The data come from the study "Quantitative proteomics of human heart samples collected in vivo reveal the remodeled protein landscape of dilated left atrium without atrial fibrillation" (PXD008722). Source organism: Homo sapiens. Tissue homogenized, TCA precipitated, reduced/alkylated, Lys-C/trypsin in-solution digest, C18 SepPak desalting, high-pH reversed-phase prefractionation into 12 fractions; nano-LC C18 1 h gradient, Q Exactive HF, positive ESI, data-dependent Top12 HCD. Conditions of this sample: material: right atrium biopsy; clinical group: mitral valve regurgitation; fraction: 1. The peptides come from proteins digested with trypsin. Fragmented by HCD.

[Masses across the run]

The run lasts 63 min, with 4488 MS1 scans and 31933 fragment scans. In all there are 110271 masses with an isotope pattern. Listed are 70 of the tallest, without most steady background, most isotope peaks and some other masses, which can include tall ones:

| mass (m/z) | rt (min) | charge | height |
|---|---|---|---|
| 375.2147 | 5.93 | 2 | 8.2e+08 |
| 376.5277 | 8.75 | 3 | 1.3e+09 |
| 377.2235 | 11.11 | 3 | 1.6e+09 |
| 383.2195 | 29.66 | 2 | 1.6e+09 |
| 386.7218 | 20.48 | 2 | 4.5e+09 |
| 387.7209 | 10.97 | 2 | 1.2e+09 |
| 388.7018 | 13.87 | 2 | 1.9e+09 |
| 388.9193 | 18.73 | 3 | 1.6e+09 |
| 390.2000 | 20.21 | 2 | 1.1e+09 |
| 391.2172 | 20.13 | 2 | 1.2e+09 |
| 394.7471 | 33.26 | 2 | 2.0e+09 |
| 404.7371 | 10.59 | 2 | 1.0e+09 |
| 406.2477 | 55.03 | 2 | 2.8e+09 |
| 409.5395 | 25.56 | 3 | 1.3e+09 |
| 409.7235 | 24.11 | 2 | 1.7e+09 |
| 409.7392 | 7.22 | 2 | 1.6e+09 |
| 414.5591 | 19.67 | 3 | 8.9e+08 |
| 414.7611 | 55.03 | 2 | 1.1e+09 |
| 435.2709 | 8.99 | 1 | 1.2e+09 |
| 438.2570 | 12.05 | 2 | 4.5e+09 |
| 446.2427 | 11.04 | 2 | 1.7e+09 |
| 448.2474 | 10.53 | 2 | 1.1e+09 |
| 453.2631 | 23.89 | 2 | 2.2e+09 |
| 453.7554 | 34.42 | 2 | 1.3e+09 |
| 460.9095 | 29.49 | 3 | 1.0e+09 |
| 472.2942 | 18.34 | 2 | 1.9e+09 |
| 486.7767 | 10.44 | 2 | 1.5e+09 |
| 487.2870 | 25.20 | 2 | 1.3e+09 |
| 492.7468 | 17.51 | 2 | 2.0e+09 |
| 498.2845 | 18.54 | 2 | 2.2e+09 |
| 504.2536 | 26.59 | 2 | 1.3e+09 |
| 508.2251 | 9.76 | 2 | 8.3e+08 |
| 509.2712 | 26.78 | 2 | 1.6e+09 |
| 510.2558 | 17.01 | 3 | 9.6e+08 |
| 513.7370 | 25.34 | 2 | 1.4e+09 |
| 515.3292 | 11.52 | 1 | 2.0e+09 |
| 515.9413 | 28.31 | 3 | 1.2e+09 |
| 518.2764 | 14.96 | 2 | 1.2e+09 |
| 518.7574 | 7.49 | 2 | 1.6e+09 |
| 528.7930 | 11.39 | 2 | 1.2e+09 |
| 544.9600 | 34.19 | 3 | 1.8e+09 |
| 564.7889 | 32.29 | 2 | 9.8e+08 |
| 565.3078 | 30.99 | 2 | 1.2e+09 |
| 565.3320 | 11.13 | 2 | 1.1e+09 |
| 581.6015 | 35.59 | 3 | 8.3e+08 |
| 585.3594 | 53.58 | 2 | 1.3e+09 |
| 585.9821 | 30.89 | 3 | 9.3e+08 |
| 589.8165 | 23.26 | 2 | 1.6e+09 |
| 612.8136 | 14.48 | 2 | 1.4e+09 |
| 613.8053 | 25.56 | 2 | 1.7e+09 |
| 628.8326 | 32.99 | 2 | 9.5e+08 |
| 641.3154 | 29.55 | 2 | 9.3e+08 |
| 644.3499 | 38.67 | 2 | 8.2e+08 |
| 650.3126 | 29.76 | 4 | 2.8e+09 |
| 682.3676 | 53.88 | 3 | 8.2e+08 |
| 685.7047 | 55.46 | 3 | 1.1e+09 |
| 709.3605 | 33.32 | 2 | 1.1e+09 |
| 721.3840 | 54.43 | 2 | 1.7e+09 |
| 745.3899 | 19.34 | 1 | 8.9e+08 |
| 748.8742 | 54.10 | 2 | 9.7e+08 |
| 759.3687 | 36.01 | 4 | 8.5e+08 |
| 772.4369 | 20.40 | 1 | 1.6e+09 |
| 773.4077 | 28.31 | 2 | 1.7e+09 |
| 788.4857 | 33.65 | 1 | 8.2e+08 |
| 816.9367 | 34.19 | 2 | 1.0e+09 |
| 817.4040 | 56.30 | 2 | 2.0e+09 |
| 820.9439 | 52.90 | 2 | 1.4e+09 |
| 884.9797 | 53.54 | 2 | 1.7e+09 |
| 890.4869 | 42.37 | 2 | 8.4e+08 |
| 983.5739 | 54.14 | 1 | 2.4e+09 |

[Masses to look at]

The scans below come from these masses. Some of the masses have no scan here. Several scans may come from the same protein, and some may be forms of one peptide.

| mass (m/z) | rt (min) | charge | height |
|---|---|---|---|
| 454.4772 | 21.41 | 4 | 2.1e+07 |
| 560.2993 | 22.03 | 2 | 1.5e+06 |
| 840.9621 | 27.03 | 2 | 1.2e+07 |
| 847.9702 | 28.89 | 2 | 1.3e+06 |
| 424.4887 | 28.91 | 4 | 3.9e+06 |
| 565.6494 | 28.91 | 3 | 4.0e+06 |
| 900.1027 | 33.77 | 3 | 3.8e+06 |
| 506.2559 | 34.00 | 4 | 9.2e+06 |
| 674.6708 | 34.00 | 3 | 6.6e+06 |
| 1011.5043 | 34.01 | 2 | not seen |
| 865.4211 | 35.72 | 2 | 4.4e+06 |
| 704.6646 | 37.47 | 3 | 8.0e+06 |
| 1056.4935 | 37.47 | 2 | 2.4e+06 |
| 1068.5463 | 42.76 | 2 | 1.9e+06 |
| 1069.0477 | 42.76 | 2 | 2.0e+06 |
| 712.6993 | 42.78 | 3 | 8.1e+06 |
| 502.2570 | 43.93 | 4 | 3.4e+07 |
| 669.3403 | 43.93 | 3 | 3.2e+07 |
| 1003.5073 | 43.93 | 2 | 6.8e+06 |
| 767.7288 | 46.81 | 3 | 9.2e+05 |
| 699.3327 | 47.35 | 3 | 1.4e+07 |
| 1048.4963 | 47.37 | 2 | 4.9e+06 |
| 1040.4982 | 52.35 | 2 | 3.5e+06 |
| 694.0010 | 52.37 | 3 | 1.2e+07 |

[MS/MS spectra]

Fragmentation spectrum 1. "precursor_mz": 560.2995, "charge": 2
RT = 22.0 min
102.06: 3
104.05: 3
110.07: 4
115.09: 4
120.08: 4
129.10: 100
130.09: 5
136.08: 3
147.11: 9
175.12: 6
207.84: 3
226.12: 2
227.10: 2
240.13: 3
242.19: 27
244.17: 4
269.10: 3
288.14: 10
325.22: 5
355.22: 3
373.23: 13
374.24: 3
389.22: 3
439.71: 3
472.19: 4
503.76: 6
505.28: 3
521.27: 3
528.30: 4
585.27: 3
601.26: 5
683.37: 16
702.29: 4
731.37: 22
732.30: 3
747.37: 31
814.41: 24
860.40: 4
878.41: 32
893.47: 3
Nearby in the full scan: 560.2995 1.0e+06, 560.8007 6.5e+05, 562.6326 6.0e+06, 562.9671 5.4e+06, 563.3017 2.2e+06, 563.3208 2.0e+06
Likeliest peptide: LKMPEM[+15.9949]NIK [0.90]; else LKM[+15.9949]PEMNIK [0.05]
The peaks do not settle the modification site.
Ions assigned for the leading candidate:
102.06: 3 "imm. E"
104.05: 3 "imm. M"
110.07: 4 "none"
115.09: 4 "none"
120.08: 4 "none"
129.10: 100 "y1-18"
130.09: 5 "y1-17"
136.08: 3 "none"
147.11: 9 "y1"
175.12: 6 "none"
207.84: 3 "none"
226.12: 2 "none"
227.10: 2 "none"
240.13: 3 "none"
242.19: 27 "b2"
244.17: 4 "none"
269.10: 3 "none"
288.14: 10 "none"
325.22: 5 "none"
355.22: 3 "b3-18"
373.23: 13 "b3"
374.24: 3 "y3"
389.22: 3 "none"
439.71: 3 "y7^2"
472.19: 4 "none"
503.76: 6 "y8^2"
505.28: 3 "none"
521.27: 3 "y4"
528.30: 4 "p-64^2"
585.27: 3 "none"
601.26: 5 "internal PEM[+15.9949]NI"
683.37: 16 "y6-64"
702.29: 4 "none"
731.37: 22 "none"
732.30: 3 "none"
747.37: 31 "y6"
814.41: 24 "y7-64"
860.40: 4 "b7"
878.41: 32 "y7"
893.47: 3 "none"

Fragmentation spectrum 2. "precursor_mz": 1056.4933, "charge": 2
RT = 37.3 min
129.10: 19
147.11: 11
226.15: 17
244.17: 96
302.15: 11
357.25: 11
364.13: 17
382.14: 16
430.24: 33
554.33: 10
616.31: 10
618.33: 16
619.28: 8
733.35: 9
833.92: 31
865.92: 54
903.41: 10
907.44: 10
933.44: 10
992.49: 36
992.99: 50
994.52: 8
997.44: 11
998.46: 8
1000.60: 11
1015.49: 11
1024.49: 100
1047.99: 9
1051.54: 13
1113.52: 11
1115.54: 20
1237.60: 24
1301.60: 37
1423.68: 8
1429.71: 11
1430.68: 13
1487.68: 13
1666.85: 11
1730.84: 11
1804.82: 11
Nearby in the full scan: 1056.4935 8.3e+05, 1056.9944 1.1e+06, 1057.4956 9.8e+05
Likeliest peptide: FSM[+15.9949]PGFKGEGPEVDM[+15.9949]NLPK [0.99]
Ions assigned:
129.10: 19 "y1-18"
147.11: 11 "y1"
226.15: 17 "y2-18"
244.17: 96 "y2"
302.15: 11 "internal PGF"
357.25: 11 "y3"
364.13: 17 "b3-18"
382.14: 16 "b3"
430.24: 33 "internal PGFK"
554.33: 10 "y5-64"
616.31: 10 "internal PGFKGE"
618.33: 16 "y5"
619.28: 8 "b6-64"
733.35: 9 "y6"
833.92: 31 "y16-64^2"
865.92: 54 "y16^2"
903.41: 10 "none"
907.44: 10 "none"
933.44: 10 "b9-64"
992.49: 36 "none"
992.99: 50 "none"
994.52: 8 "y9-64"
997.44: 11 "b9"
998.46: 8 "none"
1000.60: 11 "none"
1015.49: 11 "none"
1024.49: 100 "p-64^2"
1047.99: 9 "p-17^2"
1051.54: 13 "y10-64"
1113.52: 11 "none"
1115.54: 20 "y10"
1237.60: 24 "y12-64"
1301.60: 37 "y12"
1423.68: 8 "none"
1429.71: 11 "y13"
1430.68: 13 "none"
1487.68: 13 "none"
1666.85: 11 "y16-64"
1730.84: 11 "y16"
1804.82: 11 "b17-64"

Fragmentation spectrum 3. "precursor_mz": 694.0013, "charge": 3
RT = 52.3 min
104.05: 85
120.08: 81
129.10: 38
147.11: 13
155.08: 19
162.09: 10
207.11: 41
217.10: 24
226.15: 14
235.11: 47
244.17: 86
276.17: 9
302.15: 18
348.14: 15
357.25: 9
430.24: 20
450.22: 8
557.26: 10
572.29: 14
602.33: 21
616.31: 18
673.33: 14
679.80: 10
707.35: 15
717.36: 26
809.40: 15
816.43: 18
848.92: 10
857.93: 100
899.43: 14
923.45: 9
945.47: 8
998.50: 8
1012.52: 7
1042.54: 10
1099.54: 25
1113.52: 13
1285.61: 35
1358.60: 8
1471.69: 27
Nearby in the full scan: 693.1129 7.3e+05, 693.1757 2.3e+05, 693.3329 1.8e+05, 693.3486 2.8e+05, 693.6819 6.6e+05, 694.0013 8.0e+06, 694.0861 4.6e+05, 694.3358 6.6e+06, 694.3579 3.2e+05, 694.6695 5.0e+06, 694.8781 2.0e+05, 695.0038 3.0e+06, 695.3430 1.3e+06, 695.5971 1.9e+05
Against scan 2, the neutral mass is about 31.99 Da lighter. Shared peaks include that scan's y1, y2 and y3.
Likeliest peptide: FSMPGFKGEGPEVDMNLPK [0.99]
Ions assigned:
104.05: 85 "imm. M"
120.08: 81 "imm. F"
129.10: 38 "y1-18"
147.11: 13 "y1"
155.08: 19 "internal PG"
162.09: 10 "none"
207.11: 41 "a2"
217.10: 24 "b2-18"
226.15: 14 "y2-18"
235.11: 47 "b2"
244.17: 86 "y2"
276.17: 9 "internal FK"
302.15: 18 "internal PGF"
348.14: 15 "b3-18"
357.25: 9 "y3"
430.24: 20 "internal PGFK"
450.22: 8 "none"
557.26: 10 "none"
572.29: 14 "y16^3"
602.33: 21 "y5"
616.31: 18 "internal PGFKGE"
673.33: 14 "none"
679.80: 10 "none"
707.35: 15 "y13^2"
717.36: 26 "y6"
809.40: 15 "y15^2"
816.43: 18 "y7"
848.92: 10 "y16-18^2"
857.93: 100 "y16^2"
899.43: 14 "none"
923.45: 9 "y17^2"
945.47: 8 "y8"
998.50: 8 "none"
1012.52: 7 "none"
1042.54: 10 "none"
1099.54: 25 "y10"
1113.52: 13 "none"
1285.61: 35 "y12"
1358.60: 8 "none"
1471.69: 27 "none"

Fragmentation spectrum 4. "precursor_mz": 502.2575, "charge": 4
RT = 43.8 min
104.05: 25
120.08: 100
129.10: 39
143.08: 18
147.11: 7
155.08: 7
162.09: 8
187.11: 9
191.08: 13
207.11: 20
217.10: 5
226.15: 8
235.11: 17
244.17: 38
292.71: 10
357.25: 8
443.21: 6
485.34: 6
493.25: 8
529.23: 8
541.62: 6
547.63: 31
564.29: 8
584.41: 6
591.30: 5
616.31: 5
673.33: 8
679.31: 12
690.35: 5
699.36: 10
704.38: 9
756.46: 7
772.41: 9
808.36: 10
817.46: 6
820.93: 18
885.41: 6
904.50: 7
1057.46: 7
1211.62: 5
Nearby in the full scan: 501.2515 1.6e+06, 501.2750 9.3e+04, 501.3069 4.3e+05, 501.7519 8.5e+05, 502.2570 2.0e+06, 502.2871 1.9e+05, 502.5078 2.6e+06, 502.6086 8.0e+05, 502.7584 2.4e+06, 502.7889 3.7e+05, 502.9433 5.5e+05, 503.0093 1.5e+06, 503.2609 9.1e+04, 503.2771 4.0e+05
Likeliest peptide: FSMPGFKGEGPDGDVKLPK [0.99]
Ions assigned:
104.05: 25 "imm. M"
120.08: 100 "imm. F"
129.10: 39 "y1-18"
143.08: 18 "none"
147.11: 7 "y1"
155.08: 7 "internal PG"
162.09: 8 "none"
187.11: 9 "none"
191.08: 13 "none"
207.11: 20 "a2"
217.10: 5 "b2-18"
226.15: 8 "y2-18"
235.11: 17 "b2"
244.17: 38 "y2"
292.71: 10 "y5^2"
357.25: 8 "y3"
443.21: 6 "none"
485.34: 6 "y4"
493.25: 8 "none"
529.23: 8 "none"
541.62: 6 "none"
547.63: 31 "y16^3"
564.29: 8 "none"
584.41: 6 "y5"
591.30: 5 "none"
616.31: 5 "internal PGFKGE"
673.33: 8 "none"
679.31: 12 "none"
690.35: 5 "none"
699.36: 10 "none"
704.38: 9 "none"
756.46: 7 "y7"
772.41: 9 "y15^2"
808.36: 10 "none"
817.46: 6 "none"
820.93: 18 "y16^2"
885.41: 6 "none"
904.50: 7 "none"
1057.46: 7 "none"
1211.62: 5 "y12"

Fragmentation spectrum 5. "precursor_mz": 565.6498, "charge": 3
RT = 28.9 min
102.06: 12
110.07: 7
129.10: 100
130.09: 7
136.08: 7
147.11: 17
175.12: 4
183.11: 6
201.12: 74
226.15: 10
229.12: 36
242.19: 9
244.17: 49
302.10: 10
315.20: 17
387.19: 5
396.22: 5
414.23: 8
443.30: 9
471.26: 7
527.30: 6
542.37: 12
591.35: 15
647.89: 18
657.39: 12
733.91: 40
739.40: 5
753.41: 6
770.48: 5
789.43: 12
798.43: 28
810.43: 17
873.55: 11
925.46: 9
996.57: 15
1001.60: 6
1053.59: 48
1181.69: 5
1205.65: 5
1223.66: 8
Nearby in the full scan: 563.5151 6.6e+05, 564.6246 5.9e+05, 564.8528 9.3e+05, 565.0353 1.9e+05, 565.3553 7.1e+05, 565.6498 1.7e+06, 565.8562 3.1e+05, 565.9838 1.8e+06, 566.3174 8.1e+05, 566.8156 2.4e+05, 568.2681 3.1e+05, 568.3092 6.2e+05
Likeliest peptide: VEGDLKGPEIDVKAPK [0.99]
Ions assigned:
102.06: 12 "imm. E"
110.07: 7 "none"
129.10: 100 "y1-18"
130.09: 7 "y1-17"
136.08: 7 "none"
147.11: 17 "y1"
175.12: 4 "none"
183.11: 6 "none"
201.12: 74 "a2"
226.15: 10 "y2-18"
229.12: 36 "b2"
242.19: 9 "internal LK"
244.17: 49 "y2"
302.10: 10 "internal EGD"
315.20: 17 "y3"
387.19: 5 "none"
396.22: 5 "none"
414.23: 8 "internal GDLK"
443.30: 9 "y4"
471.26: 7 "none"
527.30: 6 "y10^2"
542.37: 12 "y5"
591.35: 15 "y11^2"
647.89: 18 "y12^2"
657.39: 12 "y6"
733.91: 40 "y14^2"
739.40: 5 "none"
753.41: 6 "none"
770.48: 5 "y7"
789.43: 12 "y15-18^2"
798.43: 28 "y15^2"
810.43: 17 "none"
873.55: 11 "none"
925.46: 9 "b9"
996.57: 15 "y9"
1001.60: 6 "none"
1053.59: 48 "y10"
1181.69: 5 "y11"
1205.65: 5 "none"
1223.66: 8 "none"

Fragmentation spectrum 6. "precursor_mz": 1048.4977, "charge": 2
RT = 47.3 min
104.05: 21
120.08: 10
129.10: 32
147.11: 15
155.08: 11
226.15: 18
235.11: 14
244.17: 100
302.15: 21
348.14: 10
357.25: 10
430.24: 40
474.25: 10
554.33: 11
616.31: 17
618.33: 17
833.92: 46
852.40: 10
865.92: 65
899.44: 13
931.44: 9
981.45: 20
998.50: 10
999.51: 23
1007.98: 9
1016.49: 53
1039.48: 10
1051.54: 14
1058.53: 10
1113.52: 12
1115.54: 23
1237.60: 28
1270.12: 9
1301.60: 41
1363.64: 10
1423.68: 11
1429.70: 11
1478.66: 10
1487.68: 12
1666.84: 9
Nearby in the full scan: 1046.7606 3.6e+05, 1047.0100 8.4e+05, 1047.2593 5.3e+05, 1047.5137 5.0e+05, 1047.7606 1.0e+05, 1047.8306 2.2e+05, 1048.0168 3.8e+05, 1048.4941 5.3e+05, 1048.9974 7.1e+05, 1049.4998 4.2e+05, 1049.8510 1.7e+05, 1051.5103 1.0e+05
Compared with scan 2, the neutral mass is about 15.99 Da lighter. Shared peaks include scan 2's y1, y2, y3, y5, y10, y12, y13 and y16^2. Moved by the same mass: scan 2's b9 to 981.45.
Likeliest peptide: FSMPGFKGEGPEVDM[+15.9949]NLPK [0.99]
Ions assigned:
104.05: 21 "imm. M"
120.08: 10 "imm. F"
129.10: 32 "y1-18"
147.11: 15 "y1"
155.08: 11 "internal PG"
226.15: 18 "y2-18"
235.11: 14 "b2"
244.17: 100 "y2"
302.15: 21 "internal PGF"
348.14: 10 "b3-18"
357.25: 10 "y3"
430.24: 40 "internal PGFK"
474.25: 10 "none"
554.33: 11 "y5-64"
616.31: 17 "internal PGFKGE"
618.33: 17 "y5"
833.92: 46 "y16-64^2"
852.40: 10 "b8"
865.92: 65 "y16^2"
899.44: 13 "y17-64^2"
931.44: 9 "y17^2"
981.45: 20 "b9"
998.50: 10 "none"
999.51: 23 "none"
1007.98: 9 "none"
1016.49: 53 "p-64^2"
1039.48: 10 "p-18^2"
1051.54: 14 "y10-64"
1058.53: 10 "y9"
1113.52: 12 "none"
1115.54: 23 "y10"
1237.60: 28 "y12-64"
1270.12: 9 "none"
1301.60: 41 "y12"
1363.64: 10 "b13"
1423.68: 11 "none"
1429.70: 11 "y13"
1478.66: 10 "b14"
1487.68: 12 "none"
1666.84: 9 "y16-64"

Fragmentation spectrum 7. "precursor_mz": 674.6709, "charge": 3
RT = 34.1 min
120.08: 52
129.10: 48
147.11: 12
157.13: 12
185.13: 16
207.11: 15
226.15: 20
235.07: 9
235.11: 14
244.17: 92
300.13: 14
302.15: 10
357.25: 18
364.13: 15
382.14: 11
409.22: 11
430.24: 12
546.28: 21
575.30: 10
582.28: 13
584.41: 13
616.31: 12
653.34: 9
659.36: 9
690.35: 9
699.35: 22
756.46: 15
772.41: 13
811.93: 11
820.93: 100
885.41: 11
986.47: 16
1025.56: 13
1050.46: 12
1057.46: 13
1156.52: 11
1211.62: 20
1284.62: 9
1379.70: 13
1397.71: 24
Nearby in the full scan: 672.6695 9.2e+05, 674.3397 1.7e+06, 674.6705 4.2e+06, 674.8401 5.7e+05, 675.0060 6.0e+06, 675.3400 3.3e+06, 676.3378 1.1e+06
Compared with scan 4, the neutral mass is about 15.99 Da heavier. The peaks in common include scan 4's y1, y2, y3, y5, y7, y12, y15^2 and y16^2.
Likeliest peptide: FSM[+15.9949]PGFKGEGPDGDVKLPK [0.99]
Ions assigned:
120.08: 52 "imm. F"
129.10: 48 "y1-18"
147.11: 12 "y1"
157.13: 12 "none"
185.13: 16 "none"
207.11: 15 "a2"
226.15: 20 "y2-18"
235.07: 9 "internal SM[+15.9949]"
235.11: 14 "b2"
244.17: 92 "y2"
300.13: 14 "none"
302.15: 10 "internal PGF"
357.25: 18 "y3"
364.13: 15 "b3-18"
382.14: 11 "b3"
409.22: 11 "none"
430.24: 12 "internal PGFK"
546.28: 21 "none"
575.30: 10 "none"
582.28: 13 "none"
584.41: 13 "y5"
616.31: 12 "internal PGFKGE"
653.34: 9 "p-64^3"
659.36: 9 "none"
690.35: 9 "none"
699.35: 22 "none"
756.46: 15 "y7"
772.41: 13 "y15^2"
811.93: 11 "y16-18^2"
820.93: 100 "y16^2"
885.41: 11 "none"
986.47: 16 "none"
1025.56: 13 "y10"
1050.46: 12 "none"
1057.46: 13 "none"
1156.52: 11 "none"
1211.62: 20 "y12"
1284.62: 9 "none"
1379.70: 13 "none"
1397.71: 24 "none"

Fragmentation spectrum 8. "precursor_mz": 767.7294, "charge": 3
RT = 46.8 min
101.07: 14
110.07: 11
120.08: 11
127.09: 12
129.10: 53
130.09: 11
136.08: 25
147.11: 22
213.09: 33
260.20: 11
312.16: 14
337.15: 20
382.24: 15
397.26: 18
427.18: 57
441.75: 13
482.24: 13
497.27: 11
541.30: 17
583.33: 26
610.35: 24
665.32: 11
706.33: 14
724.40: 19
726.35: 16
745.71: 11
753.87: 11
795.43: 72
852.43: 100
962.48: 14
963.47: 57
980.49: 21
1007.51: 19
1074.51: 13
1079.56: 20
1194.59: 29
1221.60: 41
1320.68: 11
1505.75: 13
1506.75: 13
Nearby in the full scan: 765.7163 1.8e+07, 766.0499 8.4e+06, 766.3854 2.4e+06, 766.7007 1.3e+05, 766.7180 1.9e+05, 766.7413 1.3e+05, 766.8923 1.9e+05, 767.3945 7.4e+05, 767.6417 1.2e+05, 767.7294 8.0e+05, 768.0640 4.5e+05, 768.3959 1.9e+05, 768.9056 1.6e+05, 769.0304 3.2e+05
Likeliest peptide: GPKVDINAPDVDVQGPDWHLK as its M+1 isotope [0.99]
Ions assigned:
101.07: 14 "imm. Q"
110.07: 11 "imm. H"
120.08: 11 "none"
127.09: 12 "a2"
129.10: 53 "y1-18"
130.09: 11 "y1-17"
136.08: 25 "none"
147.11: 22 "y1"
213.09: 33 "internal PD"
260.20: 11 "y2"
312.16: 14 "internal PDV"
337.15: 20 "none"
382.24: 15 "b4"
397.26: 18 "y3"
427.18: 57 "internal PDVD"
441.75: 13 "none"
482.24: 13 "y8-17^2"
497.27: 11 "b5"
541.30: 17 "none"
583.33: 26 "y4"
610.35: 24 "b6"
665.32: 11 "none"
706.33: 14 "none"
724.40: 19 "b7"
726.35: 16 "none"
745.71: 11 "none"
753.87: 11 "none"
795.43: 72 "b8"
852.43: 100 "y7"
962.48: 14 "y8-18"
963.47: 57 "y8-17"
980.49: 21 "y8"
1007.51: 19 "b10"
1074.51: 13 "none"
1079.56: 20 "y9"
1194.59: 29 "y10"
1221.60: 41 "b12"
1320.68: 11 "b13"
1505.75: 13 "b15"
1506.75: 13 "b15 isotope"

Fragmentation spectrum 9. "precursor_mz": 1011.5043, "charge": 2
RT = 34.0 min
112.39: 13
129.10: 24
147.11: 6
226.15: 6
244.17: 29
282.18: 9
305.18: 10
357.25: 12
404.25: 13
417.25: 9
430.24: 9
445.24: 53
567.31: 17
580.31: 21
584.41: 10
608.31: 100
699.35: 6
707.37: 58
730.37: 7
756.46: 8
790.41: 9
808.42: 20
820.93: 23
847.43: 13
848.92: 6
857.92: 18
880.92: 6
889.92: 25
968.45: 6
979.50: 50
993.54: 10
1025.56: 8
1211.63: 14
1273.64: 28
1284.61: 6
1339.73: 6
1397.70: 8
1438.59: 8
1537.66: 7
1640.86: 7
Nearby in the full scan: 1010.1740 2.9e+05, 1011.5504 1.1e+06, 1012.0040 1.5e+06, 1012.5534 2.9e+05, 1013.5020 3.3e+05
Same neutral mass as scan 7, at another charge and at about the same time. Shared peaks include scan 7's y1, y2, y3, y5, y7, y10, y12 and y16^2.
Likeliest peptide: FSM[+15.9949]PGFKGEGPDGDVKLPK [0.99]
Ions assigned:
112.39: 13 "none"
129.10: 24 "y1-18"
147.11: 6 "y1"
226.15: 6 "y2-18"
244.17: 29 "y2"
282.18: 9 "none"
305.18: 10 "none"
357.25: 12 "y3"
404.25: 13 "none"
417.25: 9 "none"
430.24: 9 "internal PGFK"
445.24: 53 "none"
567.31: 17 "none"
580.31: 21 "none"
584.41: 10 "y5"
608.31: 100 "none"
699.35: 6 "none"
707.37: 58 "none"
730.37: 7 "none"
756.46: 8 "y7"
790.41: 9 "none"
808.42: 20 "none"
820.93: 23 "y16^2"
847.43: 13 "none"
848.92: 6 "none"
857.92: 18 "none"
880.92: 6 "b17-18^2"
889.92: 25 "b17^2"
968.45: 6 "none"
979.50: 50 "p-64^2"
993.54: 10 "none"
1025.56: 8 "y10"
1211.63: 14 "y12"
1273.64: 28 "none"
1284.61: 6 "none"
1339.73: 6 "y13"
1397.70: 8 "none"
1438.59: 8 "b14"
1537.66: 7 "b15"
1640.86: 7 "y16"

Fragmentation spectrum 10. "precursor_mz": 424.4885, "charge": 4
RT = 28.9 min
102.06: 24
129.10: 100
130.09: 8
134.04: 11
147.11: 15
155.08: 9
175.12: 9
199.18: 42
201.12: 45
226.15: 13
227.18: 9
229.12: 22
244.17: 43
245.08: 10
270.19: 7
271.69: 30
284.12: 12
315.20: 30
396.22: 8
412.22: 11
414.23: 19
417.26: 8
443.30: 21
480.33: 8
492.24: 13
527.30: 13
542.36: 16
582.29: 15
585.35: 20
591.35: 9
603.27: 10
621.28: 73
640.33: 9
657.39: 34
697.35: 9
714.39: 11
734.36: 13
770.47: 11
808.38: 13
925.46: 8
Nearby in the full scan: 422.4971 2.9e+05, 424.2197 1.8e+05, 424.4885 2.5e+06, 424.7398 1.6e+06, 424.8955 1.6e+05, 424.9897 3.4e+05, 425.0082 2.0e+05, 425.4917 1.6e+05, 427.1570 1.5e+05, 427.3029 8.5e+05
Same neutral mass as scan 5, at another charge and at about the same time. The peaks in common include that scan's y2, y3, y4, y5, y6, y7, y10^2 and y11^2.
Likeliest peptide: VEGDLKGPEIDVKAPK [0.99]
Ions assigned:
102.06: 24 "imm. E"
129.10: 100 "y1-18"
130.09: 8 "y1-17"
134.04: 11 "none"
147.11: 15 "y1"
155.08: 9 "none"
175.12: 9 "none"
199.18: 42 "none"
201.12: 45 "a2"
226.15: 13 "y2-18"
227.18: 9 "none"
229.12: 22 "b2"
244.17: 43 "y2"
245.08: 10 "none"
270.19: 7 "none"
271.69: 30 "y5^2"
284.12: 12 "internal GPE"
315.20: 30 "y3"
396.22: 8 "none"
412.22: 11 "internal KGPE"
414.23: 19 "internal GDLK"
417.26: 8 "none"
443.30: 21 "y4"
480.33: 8 "none"
492.24: 13 "none"
527.30: 13 "y10^2"
542.36: 16 "y5"
582.29: 15 "none"
585.35: 20 "none"
591.35: 9 "y11^2"
603.27: 10 "none"
621.28: 73 "none"
640.33: 9 "none"
657.39: 34 "y6"
697.35: 9 "none"
714.39: 11 "none"
734.36: 13 "none"
770.47: 11 "y7"
808.38: 13 "none"
925.46: 8 "b9"

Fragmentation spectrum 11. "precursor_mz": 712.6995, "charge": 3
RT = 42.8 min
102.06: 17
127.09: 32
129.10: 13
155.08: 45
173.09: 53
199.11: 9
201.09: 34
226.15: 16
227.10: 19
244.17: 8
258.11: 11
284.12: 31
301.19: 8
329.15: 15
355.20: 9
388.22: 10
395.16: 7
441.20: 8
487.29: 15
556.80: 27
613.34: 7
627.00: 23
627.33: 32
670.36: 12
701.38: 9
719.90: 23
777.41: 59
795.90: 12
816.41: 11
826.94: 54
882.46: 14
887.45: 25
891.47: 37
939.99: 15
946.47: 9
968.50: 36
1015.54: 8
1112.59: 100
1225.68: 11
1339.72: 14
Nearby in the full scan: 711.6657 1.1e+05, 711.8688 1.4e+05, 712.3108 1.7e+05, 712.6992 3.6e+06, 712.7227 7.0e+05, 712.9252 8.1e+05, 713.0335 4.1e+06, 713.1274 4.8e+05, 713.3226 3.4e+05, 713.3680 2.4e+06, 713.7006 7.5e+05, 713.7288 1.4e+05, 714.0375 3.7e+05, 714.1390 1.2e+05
Likeliest peptide: AEGPEVDVNLPKADVDVSGPK [0.99]
Ions assigned:
102.06: 17 "imm. E"
127.09: 32 "internal GP-28"
129.10: 13 "y1-18"
155.08: 45 "internal GP"
173.09: 53 "a2"
199.11: 9 "internal PE-28"
201.09: 34 "b2"
226.15: 16 "y2-18"
227.10: 19 "internal PE"
244.17: 8 "y2"
258.11: 11 "b3"
284.12: 31 "internal EGP"
301.19: 8 "y3"
329.15: 15 "internal DVN"
355.20: 9 "none"
388.22: 10 "y4"
395.16: 7 "none"
441.20: 8 "internal PEVD"
487.29: 15 "y5"
556.80: 27 "y11^2"
613.34: 7 "y12^2"
627.00: 23 "y18^3"
627.33: 32 "y18^3 isotope"
670.36: 12 "y13^2"
701.38: 9 "y7"
719.90: 23 "y14^2"
777.41: 59 "y15^2"
795.90: 12 "none"
816.41: 11 "y8"
826.94: 54 "y16^2"
882.46: 14 "y17-18^2"
887.45: 25 "y9"
891.47: 37 "y17^2"
939.99: 15 "y18^2"
946.47: 9 "none"
968.50: 36 "y19^2"
1015.54: 8 "y10"
1112.59: 100 "y11"
1225.68: 11 "y12"
1339.72: 14 "y13"

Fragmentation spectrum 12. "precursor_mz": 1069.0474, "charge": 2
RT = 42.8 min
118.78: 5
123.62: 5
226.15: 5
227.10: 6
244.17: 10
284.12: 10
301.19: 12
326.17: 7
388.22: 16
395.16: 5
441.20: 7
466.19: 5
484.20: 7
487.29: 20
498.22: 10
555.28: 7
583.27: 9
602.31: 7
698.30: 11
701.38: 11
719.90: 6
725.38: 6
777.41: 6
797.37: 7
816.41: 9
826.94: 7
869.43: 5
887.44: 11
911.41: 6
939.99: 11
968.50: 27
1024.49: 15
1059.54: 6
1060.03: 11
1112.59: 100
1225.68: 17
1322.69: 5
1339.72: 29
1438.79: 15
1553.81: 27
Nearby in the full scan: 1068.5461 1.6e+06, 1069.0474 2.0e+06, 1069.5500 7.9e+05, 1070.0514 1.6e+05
Likeliest peptide: AEGPEVDVNLPKADVDVSGPK as its M+1 isotope [0.99]
Ions assigned:
118.78: 5 "none"
123.62: 5 "none"
226.15: 5 "y2-18"
227.10: 6 "internal PE"
244.17: 10 "y2"
284.12: 10 "internal EGP"
301.19: 12 "y3"
326.17: 7 "internal PEV"
388.22: 16 "y4"
395.16: 5 "none"
441.20: 7 "internal PEVD"
466.19: 5 "b5-18"
484.20: 7 "b5"
487.29: 20 "y5"
498.22: 10 "none"
555.28: 7 "a6"
583.27: 9 "b6"
602.31: 7 "y6"
698.30: 11 "b7"
701.38: 11 "y7"
719.90: 6 "y14^2"
725.38: 6 "none"
777.41: 6 "y15^2"
797.37: 7 "b8"
816.41: 9 "y8"
826.94: 7 "y16^2"
869.43: 5 "y9-18"
887.44: 11 "y9"
911.41: 6 "b9"
939.99: 11 "y18^2"
968.50: 27 "y19^2"
1024.49: 15 "b10"
1059.54: 6 "p-18^2"
1060.03: 11 "p-17^2"
1112.59: 100 "y11"
1225.68: 17 "y12"
1322.69: 5 "y13-17"
1339.72: 29 "y13"
1438.79: 15 "y14"
1553.81: 27 "y15"

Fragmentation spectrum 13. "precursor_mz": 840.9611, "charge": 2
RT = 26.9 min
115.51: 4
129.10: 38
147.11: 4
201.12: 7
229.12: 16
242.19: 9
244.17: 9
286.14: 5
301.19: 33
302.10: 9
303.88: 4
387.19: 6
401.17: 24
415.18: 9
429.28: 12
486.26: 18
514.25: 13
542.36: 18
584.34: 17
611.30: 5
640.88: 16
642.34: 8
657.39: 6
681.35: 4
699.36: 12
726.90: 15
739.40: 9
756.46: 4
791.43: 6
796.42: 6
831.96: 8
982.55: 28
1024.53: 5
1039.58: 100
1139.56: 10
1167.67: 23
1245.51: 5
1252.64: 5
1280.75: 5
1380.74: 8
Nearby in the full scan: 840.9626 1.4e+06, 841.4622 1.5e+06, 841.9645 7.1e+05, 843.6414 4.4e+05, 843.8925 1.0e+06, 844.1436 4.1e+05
Likeliest peptide: VEGDLKGPEVDIKGPK [0.50]; else VEGDLKGPEVDLKGPK [0.50]
Leucine and isoleucine cannot be told apart here.
Ions assigned for the leading candidate:
115.51: 4 "none"
129.10: 38 "y1-18"
147.11: 4 "y1"
201.12: 7 "a2"
229.12: 16 "b2"
242.19: 9 "internal LK"
244.17: 9 "y2"
286.14: 5 "b3"
301.19: 33 "y3"
302.10: 9 "internal EGD"
303.88: 4 "none"
387.19: 6 "none"
401.17: 24 "b4"
415.18: 9 "internal EGDL"
429.28: 12 "y4"
486.26: 18 "a5"
514.25: 13 "b5"
542.36: 18 "y5"
584.34: 17 "y11^2"
611.30: 5 "none"
640.88: 16 "y12^2"
642.34: 8 "b6"
657.39: 6 "y6"
681.35: 4 "b7-18"
699.36: 12 "b7"
726.90: 15 "y14^2"
739.40: 9 "none"
756.46: 4 "y7"
791.43: 6 "y15^2"
796.42: 6 "b8"
831.96: 8 "p-18^2"
982.55: 28 "y9"
1024.53: 5 "b10"
1039.58: 100 "y10"
1139.56: 10 "b11"
1167.67: 23 "y11"
1245.51: 5 "none"
1252.64: 5 "b12"
1280.75: 5 "y12"
1380.74: 8 "b13"

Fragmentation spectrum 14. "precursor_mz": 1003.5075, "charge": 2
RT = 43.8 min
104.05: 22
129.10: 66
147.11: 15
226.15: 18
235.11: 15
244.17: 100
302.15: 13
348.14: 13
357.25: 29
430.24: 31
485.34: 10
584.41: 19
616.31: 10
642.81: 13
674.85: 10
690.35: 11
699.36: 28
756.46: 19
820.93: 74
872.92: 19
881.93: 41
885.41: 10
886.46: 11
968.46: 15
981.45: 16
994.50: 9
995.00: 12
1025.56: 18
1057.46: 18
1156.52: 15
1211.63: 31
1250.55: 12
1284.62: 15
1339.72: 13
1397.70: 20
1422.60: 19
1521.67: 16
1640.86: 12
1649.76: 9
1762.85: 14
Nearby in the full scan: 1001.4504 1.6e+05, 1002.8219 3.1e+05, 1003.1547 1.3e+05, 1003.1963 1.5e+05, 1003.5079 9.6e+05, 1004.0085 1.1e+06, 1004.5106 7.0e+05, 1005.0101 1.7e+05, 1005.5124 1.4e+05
The same neutral mass as scan 4, at another charge and at about the same time. The peaks in common include that scan's y1, y2, y3, y4, y5, y7, y12 and y16^2.
Likeliest peptide: FSMPGFKGEGPDGDVKLPK [0.99]
Ions assigned:
104.05: 22 "imm. M"
129.10: 66 "y1-18"
147.11: 15 "y1"
226.15: 18 "y2-18"
235.11: 15 "b2"
244.17: 100 "y2"
302.15: 13 "internal PGF"
348.14: 13 "b3-18"
357.25: 29 "y3"
430.24: 31 "internal PGFK"
485.34: 10 "y4"
584.41: 19 "y5"
616.31: 10 "internal PGFKGE"
642.81: 13 "none"
674.85: 10 "none"
690.35: 11 "none"
699.36: 28 "none"
756.46: 19 "y7"
820.93: 74 "y16^2"
872.92: 19 "b17-18^2"
881.93: 41 "b17^2"
885.41: 10 "none"
886.46: 11 "y17^2"
968.46: 15 "none"
981.45: 16 "b9"
994.50: 9 "p-18^2"
995.00: 12 "p-18^2 isotope"
1025.56: 18 "y10"
1057.46: 18 "none"
1156.52: 15 "none"
1211.63: 31 "y12"
1250.55: 12 "b12"
1284.62: 15 "none"
1339.72: 13 "y13"
1397.70: 20 "none"
1422.60: 19 "b14"
1521.67: 16 "b15"
1640.86: 12 "y16"
1649.76: 9 "b16"
1762.85: 14 "b17"

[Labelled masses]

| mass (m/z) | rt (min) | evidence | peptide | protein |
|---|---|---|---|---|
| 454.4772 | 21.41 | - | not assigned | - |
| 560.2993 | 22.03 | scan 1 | LKMPEM[+15.9949]NIK (site uncertain) | AHNAK |
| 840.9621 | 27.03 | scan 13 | VEGDLKGPEVDIKGPK (I or L uncertain) | AHNAK |
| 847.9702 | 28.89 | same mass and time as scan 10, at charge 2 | VEGDLKGPEIDVKAPK | AHNAK |
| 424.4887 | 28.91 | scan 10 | VEGDLKGPEIDVKAPK | AHNAK |
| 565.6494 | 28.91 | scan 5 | VEGDLKGPEIDVKAPK | AHNAK |
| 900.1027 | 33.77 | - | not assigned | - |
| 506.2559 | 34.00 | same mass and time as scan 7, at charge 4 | FSM[+15.9949]PGFKGEGPDGDVKLPK | AHNAK |
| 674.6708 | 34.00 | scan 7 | FSM[+15.9949]PGFKGEGPDGDVKLPK | AHNAK |
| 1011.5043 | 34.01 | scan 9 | FSM[+15.9949]PGFKGEGPDGDVKLPK | AHNAK |
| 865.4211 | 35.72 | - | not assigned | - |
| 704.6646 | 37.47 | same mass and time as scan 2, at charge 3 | FSM[+15.9949]PGFKGEGPEVDM[+15.9949]NLPK | AHNAK |
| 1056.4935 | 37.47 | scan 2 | FSM[+15.9949]PGFKGEGPEVDM[+15.9949]NLPK | AHNAK |
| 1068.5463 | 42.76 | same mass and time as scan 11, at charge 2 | AEGPEVDVNLPKADVDVSGPK | AHNAK |
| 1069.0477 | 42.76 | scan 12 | AEGPEVDVNLPKADVDVSGPK as its M+1 isotope | AHNAK |
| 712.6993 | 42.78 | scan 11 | AEGPEVDVNLPKADVDVSGPK | AHNAK |
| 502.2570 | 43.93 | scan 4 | FSMPGFKGEGPDGDVKLPK | AHNAK |
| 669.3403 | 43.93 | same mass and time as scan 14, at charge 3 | FSMPGFKGEGPDGDVKLPK | AHNAK |
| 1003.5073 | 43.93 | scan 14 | FSMPGFKGEGPDGDVKLPK | AHNAK |
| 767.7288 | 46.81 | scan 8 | GPKVDINAPDVDVQGPDWHLK as its M+1 isotope | AHNAK |
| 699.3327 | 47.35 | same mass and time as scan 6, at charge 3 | FSMPGFKGEGPEVDM[+15.9949]NLPK | AHNAK |
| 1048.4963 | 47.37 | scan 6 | FSMPGFKGEGPEVDM[+15.9949]NLPK | AHNAK |
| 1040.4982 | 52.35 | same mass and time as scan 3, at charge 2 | FSMPGFKGEGPEVDMNLPK | AHNAK |
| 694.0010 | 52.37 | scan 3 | FSMPGFKGEGPEVDMNLPK | AHNAK |

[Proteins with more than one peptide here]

- Scans 1, 2, 3, 4, 5, 6, 7, 8, 9, 10, 11, 12, 13 and 14: 7 peptides of Neuroblast differentiation-associated protein AHNAK (AHNAK, Q09666). These scans cover residues 1518-1536, 1604-1619, 2567-2575, 2604-2619, 2646-2664, 2909-2929 and 3129-3149 of its 5890 residues.